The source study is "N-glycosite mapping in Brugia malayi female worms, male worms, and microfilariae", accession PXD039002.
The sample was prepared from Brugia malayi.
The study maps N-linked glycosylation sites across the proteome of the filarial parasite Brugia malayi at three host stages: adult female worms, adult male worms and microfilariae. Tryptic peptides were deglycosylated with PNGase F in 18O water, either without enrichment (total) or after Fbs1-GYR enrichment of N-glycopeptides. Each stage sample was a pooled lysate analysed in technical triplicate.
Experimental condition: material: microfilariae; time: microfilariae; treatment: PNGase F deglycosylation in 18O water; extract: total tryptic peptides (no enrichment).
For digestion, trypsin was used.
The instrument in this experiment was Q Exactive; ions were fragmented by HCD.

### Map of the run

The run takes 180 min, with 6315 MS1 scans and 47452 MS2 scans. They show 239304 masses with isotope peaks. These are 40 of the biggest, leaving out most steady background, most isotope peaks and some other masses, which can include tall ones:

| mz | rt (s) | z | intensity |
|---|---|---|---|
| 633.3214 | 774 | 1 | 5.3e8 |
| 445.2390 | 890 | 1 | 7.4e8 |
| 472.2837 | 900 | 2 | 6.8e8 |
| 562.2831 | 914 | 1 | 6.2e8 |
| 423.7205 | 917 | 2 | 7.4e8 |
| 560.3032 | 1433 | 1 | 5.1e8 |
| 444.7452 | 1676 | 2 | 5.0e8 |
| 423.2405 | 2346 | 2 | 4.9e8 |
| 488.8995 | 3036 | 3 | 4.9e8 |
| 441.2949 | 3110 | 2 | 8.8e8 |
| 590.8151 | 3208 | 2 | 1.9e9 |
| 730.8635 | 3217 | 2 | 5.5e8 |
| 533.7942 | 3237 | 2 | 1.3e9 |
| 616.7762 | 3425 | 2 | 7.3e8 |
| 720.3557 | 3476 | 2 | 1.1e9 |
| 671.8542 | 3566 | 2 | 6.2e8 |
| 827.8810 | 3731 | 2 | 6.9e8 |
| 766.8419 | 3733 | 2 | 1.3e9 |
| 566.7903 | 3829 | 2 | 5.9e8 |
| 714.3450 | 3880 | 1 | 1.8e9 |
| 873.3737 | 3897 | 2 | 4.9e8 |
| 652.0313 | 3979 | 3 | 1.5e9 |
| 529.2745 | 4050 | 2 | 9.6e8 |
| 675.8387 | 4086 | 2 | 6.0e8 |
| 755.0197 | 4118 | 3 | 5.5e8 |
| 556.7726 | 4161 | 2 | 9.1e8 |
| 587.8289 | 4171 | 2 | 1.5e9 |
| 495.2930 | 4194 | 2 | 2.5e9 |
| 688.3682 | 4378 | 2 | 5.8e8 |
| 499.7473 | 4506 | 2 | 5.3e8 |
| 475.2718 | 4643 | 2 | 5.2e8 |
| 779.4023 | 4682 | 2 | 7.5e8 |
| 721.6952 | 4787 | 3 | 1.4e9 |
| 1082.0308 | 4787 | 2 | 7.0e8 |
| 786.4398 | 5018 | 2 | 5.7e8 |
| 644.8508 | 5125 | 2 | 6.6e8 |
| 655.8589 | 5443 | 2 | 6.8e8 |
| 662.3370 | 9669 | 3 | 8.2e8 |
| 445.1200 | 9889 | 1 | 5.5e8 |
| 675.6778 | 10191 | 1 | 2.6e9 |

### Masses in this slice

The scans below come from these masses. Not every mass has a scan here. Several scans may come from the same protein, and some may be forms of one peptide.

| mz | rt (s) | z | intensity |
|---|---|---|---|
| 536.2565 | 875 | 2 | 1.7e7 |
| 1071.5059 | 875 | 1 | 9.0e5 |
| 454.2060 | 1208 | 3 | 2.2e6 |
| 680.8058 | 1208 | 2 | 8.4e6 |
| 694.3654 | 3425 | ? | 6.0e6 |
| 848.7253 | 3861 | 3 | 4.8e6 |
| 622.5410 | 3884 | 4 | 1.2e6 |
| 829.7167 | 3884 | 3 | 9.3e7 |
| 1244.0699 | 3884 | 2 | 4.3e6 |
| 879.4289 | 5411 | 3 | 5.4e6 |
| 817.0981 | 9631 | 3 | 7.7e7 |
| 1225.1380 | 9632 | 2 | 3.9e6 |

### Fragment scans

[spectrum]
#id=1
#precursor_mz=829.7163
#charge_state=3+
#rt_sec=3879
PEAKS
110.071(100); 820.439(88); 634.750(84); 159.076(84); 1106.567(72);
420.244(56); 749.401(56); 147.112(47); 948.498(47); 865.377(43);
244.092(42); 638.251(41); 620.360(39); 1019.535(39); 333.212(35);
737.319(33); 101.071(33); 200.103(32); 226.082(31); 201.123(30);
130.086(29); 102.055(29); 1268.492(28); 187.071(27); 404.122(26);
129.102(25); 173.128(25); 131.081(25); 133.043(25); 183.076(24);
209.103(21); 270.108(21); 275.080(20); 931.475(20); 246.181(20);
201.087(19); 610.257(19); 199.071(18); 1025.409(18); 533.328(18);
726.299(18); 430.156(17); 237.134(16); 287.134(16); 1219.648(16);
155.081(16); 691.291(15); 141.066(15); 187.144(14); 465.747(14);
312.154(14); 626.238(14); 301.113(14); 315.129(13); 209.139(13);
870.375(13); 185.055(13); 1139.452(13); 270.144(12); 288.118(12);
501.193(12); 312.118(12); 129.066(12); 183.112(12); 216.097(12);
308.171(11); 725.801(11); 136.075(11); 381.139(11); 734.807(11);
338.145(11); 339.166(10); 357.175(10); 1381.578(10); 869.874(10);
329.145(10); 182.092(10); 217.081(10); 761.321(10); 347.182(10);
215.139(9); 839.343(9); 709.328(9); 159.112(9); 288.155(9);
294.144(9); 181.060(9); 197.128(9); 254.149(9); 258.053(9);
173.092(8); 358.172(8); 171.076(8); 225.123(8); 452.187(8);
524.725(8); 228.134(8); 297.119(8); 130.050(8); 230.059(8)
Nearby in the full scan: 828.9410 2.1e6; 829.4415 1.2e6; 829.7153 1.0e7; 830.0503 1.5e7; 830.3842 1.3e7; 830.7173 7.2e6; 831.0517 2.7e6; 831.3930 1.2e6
Candidate sequences:
1) DANEAHVQC(+57.02)NELSAQAESLSSVK: 99%
Protein: BMA-UNC-54 (bma-unc-54.2, A0A0K0JD94)
Assignments:
101.071: immonium Q
102.055: immonium E
110.071: immonium H
129.102: y1-H2O
130.086: y1-NH3
133.043: immonium C(cam)
147.112: y1
159.076: a2
173.092: internal-EA-CO
173.128: internal-LS-CO
183.076: internal-EA-H2O
183.112: internal-LS-H2O
187.071: b2
199.071: internal-ES-H2O
200.103: internal-AQ
201.087: internal-EA
201.123: internal-LS
209.103: internal-AH
209.139: internal-HV-CO
216.097: internal-NE-CO
217.081: internal-ES
226.082: internal-NE-H2O
228.134: internal-VQ
237.134: internal-HV
244.092: internal-NE
246.181: y2
270.108: internal-AES-H2O
270.144: internal-SLS-H2O
275.080: internal-C(+57.02)N
287.134: internal-SAQ
288.118: internal-AES
288.155: internal-SLS
297.119: internal-ANE-H2O
301.113: b3
308.171: internal-AHV
315.129: internal-ANE
329.145: internal-QAE
333.212: y3
338.145: internal-EAH
339.166: internal-NEL-H2O
357.175: internal-NEL
358.172: internal-SAQA
404.122: internal-C(+57.02)NE
420.244: y4
430.156: b4
452.187: internal-NEAH
465.747: y9-H2O^2
501.193: b5
533.328: y5
610.257: a6
620.360: y6
626.238: b11-NH3^2
634.750: b11^2
638.251: b6
691.291: b12^2
709.328: a7
725.801: b13-H2O^2
726.299: b13-NH3^2
734.807: b13^2
737.319: b7
749.401: y7
761.321: b14-H2O^2
820.439: y8
865.377: b8
869.874: b16^2
870.375: b16^2 M+1
931.475: y9-NH3
948.498: y9
1019.535: y10
1025.409: b9
1106.567: y11
1139.452: b10
1219.648: y12
1268.492: b11
1381.578: b12

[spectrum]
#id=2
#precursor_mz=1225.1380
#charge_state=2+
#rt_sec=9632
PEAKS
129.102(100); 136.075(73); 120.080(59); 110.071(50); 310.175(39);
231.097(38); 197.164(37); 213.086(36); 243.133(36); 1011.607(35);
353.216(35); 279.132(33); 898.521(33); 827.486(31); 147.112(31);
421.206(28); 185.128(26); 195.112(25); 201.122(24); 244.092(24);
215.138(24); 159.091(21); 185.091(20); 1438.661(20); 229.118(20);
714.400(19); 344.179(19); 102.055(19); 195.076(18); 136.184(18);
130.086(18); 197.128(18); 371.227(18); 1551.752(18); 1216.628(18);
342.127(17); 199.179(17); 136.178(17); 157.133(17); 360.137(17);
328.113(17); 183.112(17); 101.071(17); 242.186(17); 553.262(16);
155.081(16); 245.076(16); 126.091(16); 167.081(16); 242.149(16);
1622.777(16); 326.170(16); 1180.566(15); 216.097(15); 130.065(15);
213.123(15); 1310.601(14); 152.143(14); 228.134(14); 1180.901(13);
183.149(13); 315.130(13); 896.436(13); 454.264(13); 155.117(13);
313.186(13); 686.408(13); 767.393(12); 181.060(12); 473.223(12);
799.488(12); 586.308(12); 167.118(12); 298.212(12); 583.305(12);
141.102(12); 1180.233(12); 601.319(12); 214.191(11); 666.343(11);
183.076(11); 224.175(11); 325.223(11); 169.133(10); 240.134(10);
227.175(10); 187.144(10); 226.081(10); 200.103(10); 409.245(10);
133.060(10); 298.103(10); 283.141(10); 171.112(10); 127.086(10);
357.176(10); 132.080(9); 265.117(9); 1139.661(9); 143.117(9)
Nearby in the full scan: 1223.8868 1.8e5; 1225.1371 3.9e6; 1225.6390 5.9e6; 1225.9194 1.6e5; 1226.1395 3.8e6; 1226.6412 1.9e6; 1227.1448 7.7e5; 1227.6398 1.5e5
Candidate sequences:
1) KLETELLAIQADLDETLNEYK: 99%
Protein: BMA-UNC-54 (bma-unc-54.2, A0A0K0JD94)
Assignments:
101.071: immonium Q
102.055: immonium E
129.102: y1-H2O
130.086: y1-NH3
136.075: immonium Y
147.112: y1
214.191: a2
224.175: b2-H2O
242.186: b2
298.212: internal-LLA
310.175: y2
313.186: internal-AIQ
315.130: internal-QAD
326.170: internal-LET-H2O
342.127: internal-ETE-H2O
344.179: internal-LET
353.216: b3-H2O
357.176: internal-LNE
360.137: internal-ETE
371.227: b3
421.206: y3-H2O
454.264: b4-H2O
473.223: internal-LETE
553.262: y4
583.305: b5-H2O
601.319: b5
666.343: y5
686.408: a6
714.400: b6
767.393: y6
799.488: a7
827.486: b7
896.436: y7
898.521: b8
1011.607: b9
1139.661: b10
1216.628: prec-NH3^2
1310.601: y11
1438.661: y12
1551.752: y13
1622.777: y14

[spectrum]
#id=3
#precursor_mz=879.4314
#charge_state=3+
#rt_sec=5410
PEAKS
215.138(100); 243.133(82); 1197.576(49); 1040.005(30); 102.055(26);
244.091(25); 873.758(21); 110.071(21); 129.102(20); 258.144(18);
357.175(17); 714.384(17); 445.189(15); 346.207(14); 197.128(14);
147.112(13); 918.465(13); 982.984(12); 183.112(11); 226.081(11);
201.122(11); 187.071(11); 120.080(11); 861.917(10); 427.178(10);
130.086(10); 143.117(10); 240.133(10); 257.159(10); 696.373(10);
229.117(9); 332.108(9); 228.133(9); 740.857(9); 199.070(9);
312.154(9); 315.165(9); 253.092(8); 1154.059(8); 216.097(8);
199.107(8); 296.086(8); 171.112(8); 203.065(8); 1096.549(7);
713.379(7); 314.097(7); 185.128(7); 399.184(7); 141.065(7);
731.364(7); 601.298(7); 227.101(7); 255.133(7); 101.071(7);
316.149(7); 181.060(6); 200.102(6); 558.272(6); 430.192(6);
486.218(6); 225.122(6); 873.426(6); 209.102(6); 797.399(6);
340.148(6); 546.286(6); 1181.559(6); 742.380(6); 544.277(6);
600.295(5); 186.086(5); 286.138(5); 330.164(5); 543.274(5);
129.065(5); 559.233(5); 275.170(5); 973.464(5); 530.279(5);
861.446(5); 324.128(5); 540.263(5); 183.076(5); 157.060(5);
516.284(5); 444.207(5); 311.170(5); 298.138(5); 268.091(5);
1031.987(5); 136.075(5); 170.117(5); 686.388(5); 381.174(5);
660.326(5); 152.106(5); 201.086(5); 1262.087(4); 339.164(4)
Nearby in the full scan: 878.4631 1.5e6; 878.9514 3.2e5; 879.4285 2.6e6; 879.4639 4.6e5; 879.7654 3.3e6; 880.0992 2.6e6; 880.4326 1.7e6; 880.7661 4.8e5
Candidate sequences:
1) LESDINELEIALDHANQANAEAQK: 99%
Protein: BMA-UNC-54 (bma-unc-54.2, A0A0K0JD94)
Assignments:
101.071: immonium Q
102.055: immonium E
110.071: immonium H
129.102: y1-H2O
130.086: y1-NH3
147.112: y1
183.076: internal-AE-H2O
185.128: internal-IA
186.086: internal-AN
200.102: internal-QA
201.086: internal-AE
201.122: internal-DI-CO
203.065: internal-SD
209.102: internal-HA
215.138: a2
216.097: internal-NE-CO
225.122: b2-H2O
226.081: internal-NE-H2O
228.133: internal-IN
229.117: internal-DI
243.133: b2
244.091: internal-NE
253.092: internal-DH
257.159: y2-H2O
258.144: y2-NH3
275.170: y2
298.138: internal-SDI-H2O
312.154: b3-H2O
314.097: internal-ESD-H2O
316.149: internal-SDI
324.128: internal-DHA
330.164: b3
332.108: internal-ESD
339.164: internal-INE-H2O
346.207: y3
357.175: internal-INE
427.178: b4-H2O
430.192: internal-SDIN
445.189: b4
486.218: internal-NELE
530.279: a5
540.263: b5-H2O
546.286: y5
558.272: b5
660.326: y6
731.364: y7
740.857: y14^2
797.399: y15^2
861.917: y16^2
873.426: prec-H2O^3
873.758: prec-NH3^3
918.465: y17^2
973.464: y9
982.984: y18^2
1040.005: y19^2
1096.549: y20^2
1154.059: y21^2
1181.559: y11
1197.576: y22^2
1262.087: y23^2

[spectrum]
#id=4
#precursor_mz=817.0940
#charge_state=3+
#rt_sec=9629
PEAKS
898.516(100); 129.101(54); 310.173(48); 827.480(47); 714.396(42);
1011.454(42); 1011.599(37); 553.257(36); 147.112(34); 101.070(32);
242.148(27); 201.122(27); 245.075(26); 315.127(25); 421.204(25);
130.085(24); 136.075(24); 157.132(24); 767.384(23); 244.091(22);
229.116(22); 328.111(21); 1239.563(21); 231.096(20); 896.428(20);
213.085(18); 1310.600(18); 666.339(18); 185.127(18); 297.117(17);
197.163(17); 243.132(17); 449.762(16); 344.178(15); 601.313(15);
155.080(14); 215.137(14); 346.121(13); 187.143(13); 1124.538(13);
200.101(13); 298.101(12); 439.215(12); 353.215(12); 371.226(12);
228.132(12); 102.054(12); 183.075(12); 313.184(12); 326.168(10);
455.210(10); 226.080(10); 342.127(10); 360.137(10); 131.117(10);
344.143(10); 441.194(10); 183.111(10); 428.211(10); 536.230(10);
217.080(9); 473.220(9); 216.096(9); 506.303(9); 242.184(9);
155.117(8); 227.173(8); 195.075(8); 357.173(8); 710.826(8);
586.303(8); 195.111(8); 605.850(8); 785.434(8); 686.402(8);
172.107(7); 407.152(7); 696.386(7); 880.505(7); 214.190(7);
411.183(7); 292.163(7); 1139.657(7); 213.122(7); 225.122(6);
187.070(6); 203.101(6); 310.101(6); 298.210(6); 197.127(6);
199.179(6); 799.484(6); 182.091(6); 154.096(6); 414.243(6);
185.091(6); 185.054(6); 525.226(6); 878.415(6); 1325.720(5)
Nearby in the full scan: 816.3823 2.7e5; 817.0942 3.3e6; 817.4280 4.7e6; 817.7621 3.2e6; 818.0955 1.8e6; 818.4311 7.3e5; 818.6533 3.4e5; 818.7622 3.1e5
The same neutral mass as scan 2, at another charge and at about the same time. Shared peaks include scan 2's b10, y1, y2, y4, y5, y6, y7 and y11.
Candidate sequences:
1) KLETELLAIQADLDETLNEYK: 99%
Protein: BMA-UNC-54 (bma-unc-54.2, A0A0K0JD94)
Assignments:
101.070: immonium Q
102.054: immonium E
129.101: y1-H2O
130.085: y1-NH3
136.075: immonium Y
147.112: y1
157.132: internal-LA-CO
172.107: internal-QA-CO
185.127: internal-LA
187.070: internal-AD
187.143: internal-TL-CO
197.127: internal-TL-H2O
199.179: internal-LL-CO
200.101: internal-QA
201.122: internal-DL-CO
203.101: internal-ET-CO
213.085: internal-ET-H2O
214.190: a2
215.137: internal-TL
216.096: internal-NE-CO
217.080: internal-DE-CO
225.122: internal-LE-H2O
226.080: internal-NE-H2O
227.173: internal-LL
228.132: internal-LN
229.116: internal-DL
231.096: internal-ET
242.148: internal-IQ
242.184: b2
243.132: internal-LE
244.091: internal-NE
245.075: internal-DE
292.163: y2-H2O
298.210: internal-LLA
310.173: y2
313.184: internal-AIQ
315.127: internal-QAD
326.168: internal-LET-H2O
328.111: internal-DET-H2O
342.127: internal-ETE-H2O
344.143: internal-DLD
344.178: internal-LET
346.121: internal-DET
353.215: b3-H2O
357.173: internal-LNE
360.137: internal-ETE
371.226: b3
407.152: internal-NEY
414.243: b7^2
421.204: y3-H2O
428.211: internal-IQAD
439.215: y3
449.762: b8^2
473.220: internal-LETE
506.303: b9^2
536.230: y4-NH3
553.257: y4
601.313: b5
605.850: b11^2
666.339: y5
686.402: a6
696.386: b6-H2O
710.826: y12-H2O^2
714.396: b6
767.384: y6
799.484: a7
827.480: b7
878.415: y7-H2O
880.505: b8-H2O
896.428: y7
898.516: b8
1011.454: y8
1011.599: b9
1124.538: y9
1139.657: b10
1239.563: y10
1310.600: y11
1325.720: b12

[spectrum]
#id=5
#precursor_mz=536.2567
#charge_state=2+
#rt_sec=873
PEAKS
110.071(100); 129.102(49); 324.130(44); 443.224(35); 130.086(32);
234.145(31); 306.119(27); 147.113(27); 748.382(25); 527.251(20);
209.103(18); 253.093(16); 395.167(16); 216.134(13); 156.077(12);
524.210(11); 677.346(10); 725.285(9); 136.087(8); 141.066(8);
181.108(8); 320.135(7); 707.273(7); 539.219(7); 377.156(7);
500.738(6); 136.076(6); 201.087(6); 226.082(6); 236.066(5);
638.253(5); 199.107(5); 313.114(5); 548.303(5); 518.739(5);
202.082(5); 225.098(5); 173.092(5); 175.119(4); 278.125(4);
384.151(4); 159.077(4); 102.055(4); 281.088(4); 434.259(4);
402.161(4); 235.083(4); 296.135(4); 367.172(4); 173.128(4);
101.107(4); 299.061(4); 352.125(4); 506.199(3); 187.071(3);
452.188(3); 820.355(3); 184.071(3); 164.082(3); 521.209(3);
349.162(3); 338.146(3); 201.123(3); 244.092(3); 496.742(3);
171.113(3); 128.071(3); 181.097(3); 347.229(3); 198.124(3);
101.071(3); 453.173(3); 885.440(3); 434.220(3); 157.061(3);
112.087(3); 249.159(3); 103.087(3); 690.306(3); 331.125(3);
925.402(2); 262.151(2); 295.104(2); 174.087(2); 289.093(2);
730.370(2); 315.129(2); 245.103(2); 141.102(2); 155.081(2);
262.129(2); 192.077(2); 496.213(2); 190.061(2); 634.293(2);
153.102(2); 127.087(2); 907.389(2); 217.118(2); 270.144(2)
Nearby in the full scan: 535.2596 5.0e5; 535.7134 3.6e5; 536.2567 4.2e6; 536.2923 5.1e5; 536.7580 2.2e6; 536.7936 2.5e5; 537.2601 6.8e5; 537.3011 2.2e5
Candidate sequences:
1) ADHAENSLSK: 99%
Protein: BMA-UNC-54 (bma-unc-54.2, A0A0K0JD94)
Assignments:
101.107: immonium K
102.055: immonium E
110.071: immonium H
129.102: y1-H2O
130.086: y1-NH3
147.113: y1
159.077: a2
173.092: internal-AE-CO
173.128: internal-SL-CO
174.087: internal-NS-CO
181.108: internal-HA-CO
184.071: internal-NS-H2O
187.071: b2
201.087: internal-AE
201.123: internal-SL
202.082: internal-NS
209.103: internal-HA
216.134: y2-H2O
217.118: y2-NH3
225.098: internal-DH-CO
226.082: internal-EN-H2O
234.145: y2
244.092: internal-EN
253.093: internal-DH
296.135: a3
306.119: b3-H2O
313.114: internal-ENS-H2O
315.129: internal-AEN
320.135: internal-HAE-H2O
324.130: b3
331.125: internal-ENS
338.146: internal-HAE
347.229: y3
367.172: a4
377.156: b4-H2O
395.167: b4
402.161: internal-AENS
434.220: y8-H2O^2
434.259: y4
443.224: y8^2
452.188: internal-HAEN
453.173: internal-DHAE
496.213: a5
500.738: y9^2
506.199: b5-H2O
524.210: b5
527.251: prec-H2O^2
548.303: y5
638.253: b6
677.346: y6
707.273: b7-H2O
725.285: b7
730.370: y7-H2O
748.382: y7
820.355: b8-H2O
885.440: y8
907.389: b9-H2O
925.402: b9

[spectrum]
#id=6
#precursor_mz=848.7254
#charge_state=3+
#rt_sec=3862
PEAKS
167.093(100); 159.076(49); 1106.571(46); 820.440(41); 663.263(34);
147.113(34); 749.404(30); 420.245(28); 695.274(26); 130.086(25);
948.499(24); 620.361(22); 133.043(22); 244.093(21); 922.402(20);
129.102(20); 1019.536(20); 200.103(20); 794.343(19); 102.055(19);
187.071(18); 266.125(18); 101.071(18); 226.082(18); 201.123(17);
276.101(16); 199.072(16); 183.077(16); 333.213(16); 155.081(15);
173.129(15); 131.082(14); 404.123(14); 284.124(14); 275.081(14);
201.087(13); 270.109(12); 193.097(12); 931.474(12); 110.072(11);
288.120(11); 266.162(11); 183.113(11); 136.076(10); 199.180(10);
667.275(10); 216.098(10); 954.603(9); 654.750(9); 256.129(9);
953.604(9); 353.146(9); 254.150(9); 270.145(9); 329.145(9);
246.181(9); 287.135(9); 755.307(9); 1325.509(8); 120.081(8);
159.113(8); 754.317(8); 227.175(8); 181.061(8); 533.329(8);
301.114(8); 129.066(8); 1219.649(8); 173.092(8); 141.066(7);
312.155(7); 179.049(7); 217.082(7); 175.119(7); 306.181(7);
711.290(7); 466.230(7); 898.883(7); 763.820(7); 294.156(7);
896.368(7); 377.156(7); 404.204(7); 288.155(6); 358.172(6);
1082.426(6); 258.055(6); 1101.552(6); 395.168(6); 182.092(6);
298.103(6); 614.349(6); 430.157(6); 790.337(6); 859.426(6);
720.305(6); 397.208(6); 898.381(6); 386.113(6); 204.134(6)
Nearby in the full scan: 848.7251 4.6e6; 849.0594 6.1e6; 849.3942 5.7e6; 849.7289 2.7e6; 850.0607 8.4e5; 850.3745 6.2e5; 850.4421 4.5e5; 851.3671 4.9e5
Against scan 1, the neutral mass is about 57.03 Da heavier. Shared peaks include that scan's y5, y6, y7, y8, y9, y10, y11 and y12. Shifted by that mass: scan 1's b6 to 695.274, b7 to 794.343, b8 to 922.402, b9 to 1082.426, b11 to 1325.509.
Candidate sequences:
1) DANEAH(+57.02)VQC(+57.02)NELSAQAESLSSVK: 75%
Protein: BMA-UNC-54 (bma-unc-54.2, A0A0K0JD94), if the peptide is right
Assignments:
101.071: immonium Q
102.055: immonium E
110.072: immonium H
129.102: y1-H2O
130.086: y1-NH3
133.043: immonium C(cam)
147.113: y1
159.076: a2
173.092: internal-EA-CO
173.129: internal-LS-CO
183.077: internal-EA-H2O
183.113: internal-LS-H2O
187.071: b2
199.072: internal-ES-H2O
200.103: internal-AQ
201.087: internal-EA
201.123: internal-LS
216.098: internal-NE-CO
217.082: internal-ES
226.082: internal-NE-H2O
244.093: internal-NE
246.181: y2
266.125: internal-AH(+57.02)
266.162: internal-H(+57.02)V-CO
270.109: internal-AES-H2O
270.145: internal-SLS-H2O
275.081: internal-C(+57.02)N
287.135: internal-SAQ
288.120: internal-AES
288.155: internal-SLS
294.156: internal-H(+57.02)V
301.114: b3
329.145: internal-QAE
333.213: y3
358.172: internal-SAQA
377.156: internal-EAH(+57.02)-H2O
386.113: internal-C(+57.02)NE-H2O
395.168: internal-EAH(+57.02)
404.123: internal-C(+57.02)NE
420.245: y4
430.157: b4
533.329: y5
620.361: y6
654.750: b11-NH3^2
663.263: b11^2
667.275: a6
695.274: b6
711.290: b12-NH3^2
749.404: y7
754.317: b13-H2O^2
794.343: b7
820.440: y8
898.381: b16^2
898.883: b16^2 M+1
922.402: b8
931.474: y9-NH3
948.499: y9
1019.536: y10
1082.426: b9
1106.571: y11
1219.649: y12
1325.509: b11

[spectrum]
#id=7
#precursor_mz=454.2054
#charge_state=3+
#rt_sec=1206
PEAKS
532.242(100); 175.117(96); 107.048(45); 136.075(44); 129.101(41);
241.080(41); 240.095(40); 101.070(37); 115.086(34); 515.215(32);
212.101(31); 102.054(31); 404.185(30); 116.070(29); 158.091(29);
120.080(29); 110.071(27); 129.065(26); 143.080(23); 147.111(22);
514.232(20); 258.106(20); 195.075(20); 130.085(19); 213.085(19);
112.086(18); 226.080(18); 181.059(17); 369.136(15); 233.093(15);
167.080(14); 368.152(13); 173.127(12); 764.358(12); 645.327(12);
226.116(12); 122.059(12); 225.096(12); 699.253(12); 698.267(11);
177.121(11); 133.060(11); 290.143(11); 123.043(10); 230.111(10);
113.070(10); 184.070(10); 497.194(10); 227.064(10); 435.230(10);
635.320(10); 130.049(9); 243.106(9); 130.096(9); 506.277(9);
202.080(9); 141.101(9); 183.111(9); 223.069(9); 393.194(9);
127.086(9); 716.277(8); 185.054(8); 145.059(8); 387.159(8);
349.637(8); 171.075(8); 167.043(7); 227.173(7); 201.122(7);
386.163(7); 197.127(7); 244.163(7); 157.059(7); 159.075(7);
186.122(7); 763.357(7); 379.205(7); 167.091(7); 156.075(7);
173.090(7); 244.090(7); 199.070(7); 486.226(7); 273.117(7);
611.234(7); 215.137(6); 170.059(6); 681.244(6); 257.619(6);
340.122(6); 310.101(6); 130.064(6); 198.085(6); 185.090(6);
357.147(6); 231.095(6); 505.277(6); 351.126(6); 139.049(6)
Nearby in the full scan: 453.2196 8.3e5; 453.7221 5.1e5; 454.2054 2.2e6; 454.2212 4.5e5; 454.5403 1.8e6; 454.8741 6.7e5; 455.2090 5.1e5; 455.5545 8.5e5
Candidate sequences:
1) QEQENSLQNDR: 90%
Protein: BMA-UNC-54 (bma-unc-54.2, A0A0K0JD94)
Assignments:
101.070: a1
102.054: immonium E
112.086: immonium R-NH3
158.091: y1-NH3
175.117: y1
230.111: a2
240.095: b2-H2O
241.080: b2-NH3
257.619: y4-H2O^2
258.106: b2
273.117: y2-NH3
290.143: y2
368.152: b3-H2O
369.136: b3-NH3
386.163: b3
387.159: y3-NH3
404.185: y3
497.194: b4-H2O
514.232: y4-H2O
532.242: y4
611.234: b5-H2O
645.327: y5
698.267: b6-H2O
699.253: b6-NH3
716.277: b6

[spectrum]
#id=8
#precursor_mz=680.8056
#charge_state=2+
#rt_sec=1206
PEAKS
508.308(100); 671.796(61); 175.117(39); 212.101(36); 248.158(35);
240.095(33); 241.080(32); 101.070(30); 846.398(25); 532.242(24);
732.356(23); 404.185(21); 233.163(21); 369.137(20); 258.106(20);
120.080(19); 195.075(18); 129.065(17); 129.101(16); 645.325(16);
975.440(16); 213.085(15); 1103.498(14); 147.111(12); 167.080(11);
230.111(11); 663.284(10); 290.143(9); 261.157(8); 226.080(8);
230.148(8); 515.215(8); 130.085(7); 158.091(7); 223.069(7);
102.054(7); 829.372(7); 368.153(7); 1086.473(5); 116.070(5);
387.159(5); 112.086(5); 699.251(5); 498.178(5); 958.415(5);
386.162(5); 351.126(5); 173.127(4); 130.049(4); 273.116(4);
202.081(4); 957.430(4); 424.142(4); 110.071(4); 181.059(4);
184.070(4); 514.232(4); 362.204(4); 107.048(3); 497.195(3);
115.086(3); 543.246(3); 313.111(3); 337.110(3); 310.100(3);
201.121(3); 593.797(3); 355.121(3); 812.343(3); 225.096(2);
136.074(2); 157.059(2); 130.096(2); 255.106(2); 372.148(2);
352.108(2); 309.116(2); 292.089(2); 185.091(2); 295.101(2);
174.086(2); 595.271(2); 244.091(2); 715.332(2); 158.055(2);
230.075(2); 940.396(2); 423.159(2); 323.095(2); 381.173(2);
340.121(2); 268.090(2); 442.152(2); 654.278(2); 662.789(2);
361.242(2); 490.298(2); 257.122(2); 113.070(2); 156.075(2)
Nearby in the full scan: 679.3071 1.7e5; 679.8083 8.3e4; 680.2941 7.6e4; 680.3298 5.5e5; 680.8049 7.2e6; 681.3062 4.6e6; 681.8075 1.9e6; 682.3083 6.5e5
Same neutral mass as scan 7, in a different charge state and at about the same time. The peaks in common include that scan's b2, b3, y1, y2, y3, y4 and y5.
Candidate sequences:
1) QEQENSLQNDR: 99%
Protein: BMA-UNC-54 (bma-unc-54.2, A0A0K0JD94)
Assignments:
101.070: a1
102.054: immonium E
112.086: immonium R-NH3
158.091: y1-NH3
173.127: internal-SL-CO
174.086: internal-NS-CO
175.117: y1
184.070: internal-NS-H2O
201.121: internal-SL
202.081: internal-NS
226.080: internal-EN-H2O
230.075: internal-ND
230.111: a2
240.095: b2-H2O
241.080: b2-NH3
244.091: internal-EN
258.106: b2
273.116: y2-NH3
290.143: y2
368.153: b3-H2O
369.137: b3-NH3
372.148: internal-QEN
386.162: b3
387.159: y3-NH3
404.185: y3
497.195: b4-H2O
498.178: b4-NH3
514.232: y4-H2O
532.242: y4
543.246: y9-H2O^2
645.325: y5
671.796: prec-H2O^2
699.251: b6-NH3
715.332: y6-NH3
732.356: y6
846.398: y7
940.396: b8-NH3
958.415: y8-NH3
975.440: y8
1086.473: y9-NH3
1103.498: y9

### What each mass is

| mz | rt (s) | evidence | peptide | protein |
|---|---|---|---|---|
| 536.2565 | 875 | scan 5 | ADHAENSLSK | bma-unc-54.2 |
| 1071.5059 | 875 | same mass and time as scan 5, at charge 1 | ADHAENSLSK | bma-unc-54.2 |
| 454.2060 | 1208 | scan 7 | QEQENSLQNDR | bma-unc-54.2 |
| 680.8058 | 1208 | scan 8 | QEQENSLQNDR | bma-unc-54.2 |
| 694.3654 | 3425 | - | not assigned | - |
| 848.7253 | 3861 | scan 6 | DANEAH(+57.02)VQC(+57.02)NELSAQAESLSSVK (uncertain) | bma-unc-54.2, if the peptide is right |
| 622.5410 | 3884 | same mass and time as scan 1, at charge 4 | DANEAHVQC(+57.02)NELSAQAESLSSVK | bma-unc-54.2 |
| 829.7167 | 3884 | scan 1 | DANEAHVQC(+57.02)NELSAQAESLSSVK | bma-unc-54.2 |
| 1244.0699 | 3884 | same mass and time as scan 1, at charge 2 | DANEAHVQC(+57.02)NELSAQAESLSSVK | bma-unc-54.2 |
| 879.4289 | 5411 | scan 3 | LESDINELEIALDHANQANAEAQK | bma-unc-54.2 |
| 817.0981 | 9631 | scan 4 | KLETELLAIQADLDETLNEYK | bma-unc-54.2 |
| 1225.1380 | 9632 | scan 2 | KLETELLAIQADLDETLNEYK | bma-unc-54.2 |

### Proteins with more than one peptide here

- Scans 1, 2, 3, 4, 5, 7 and 8: 5 peptides of BMA-UNC-54 (bma-unc-54.2, A0A0K0JD94). These scans cover residues 1625-1648, 1712-1734, 1736-1756, 1778-1788 and 1917-1926 of its 1957 residues. Scan 6 may belong here too.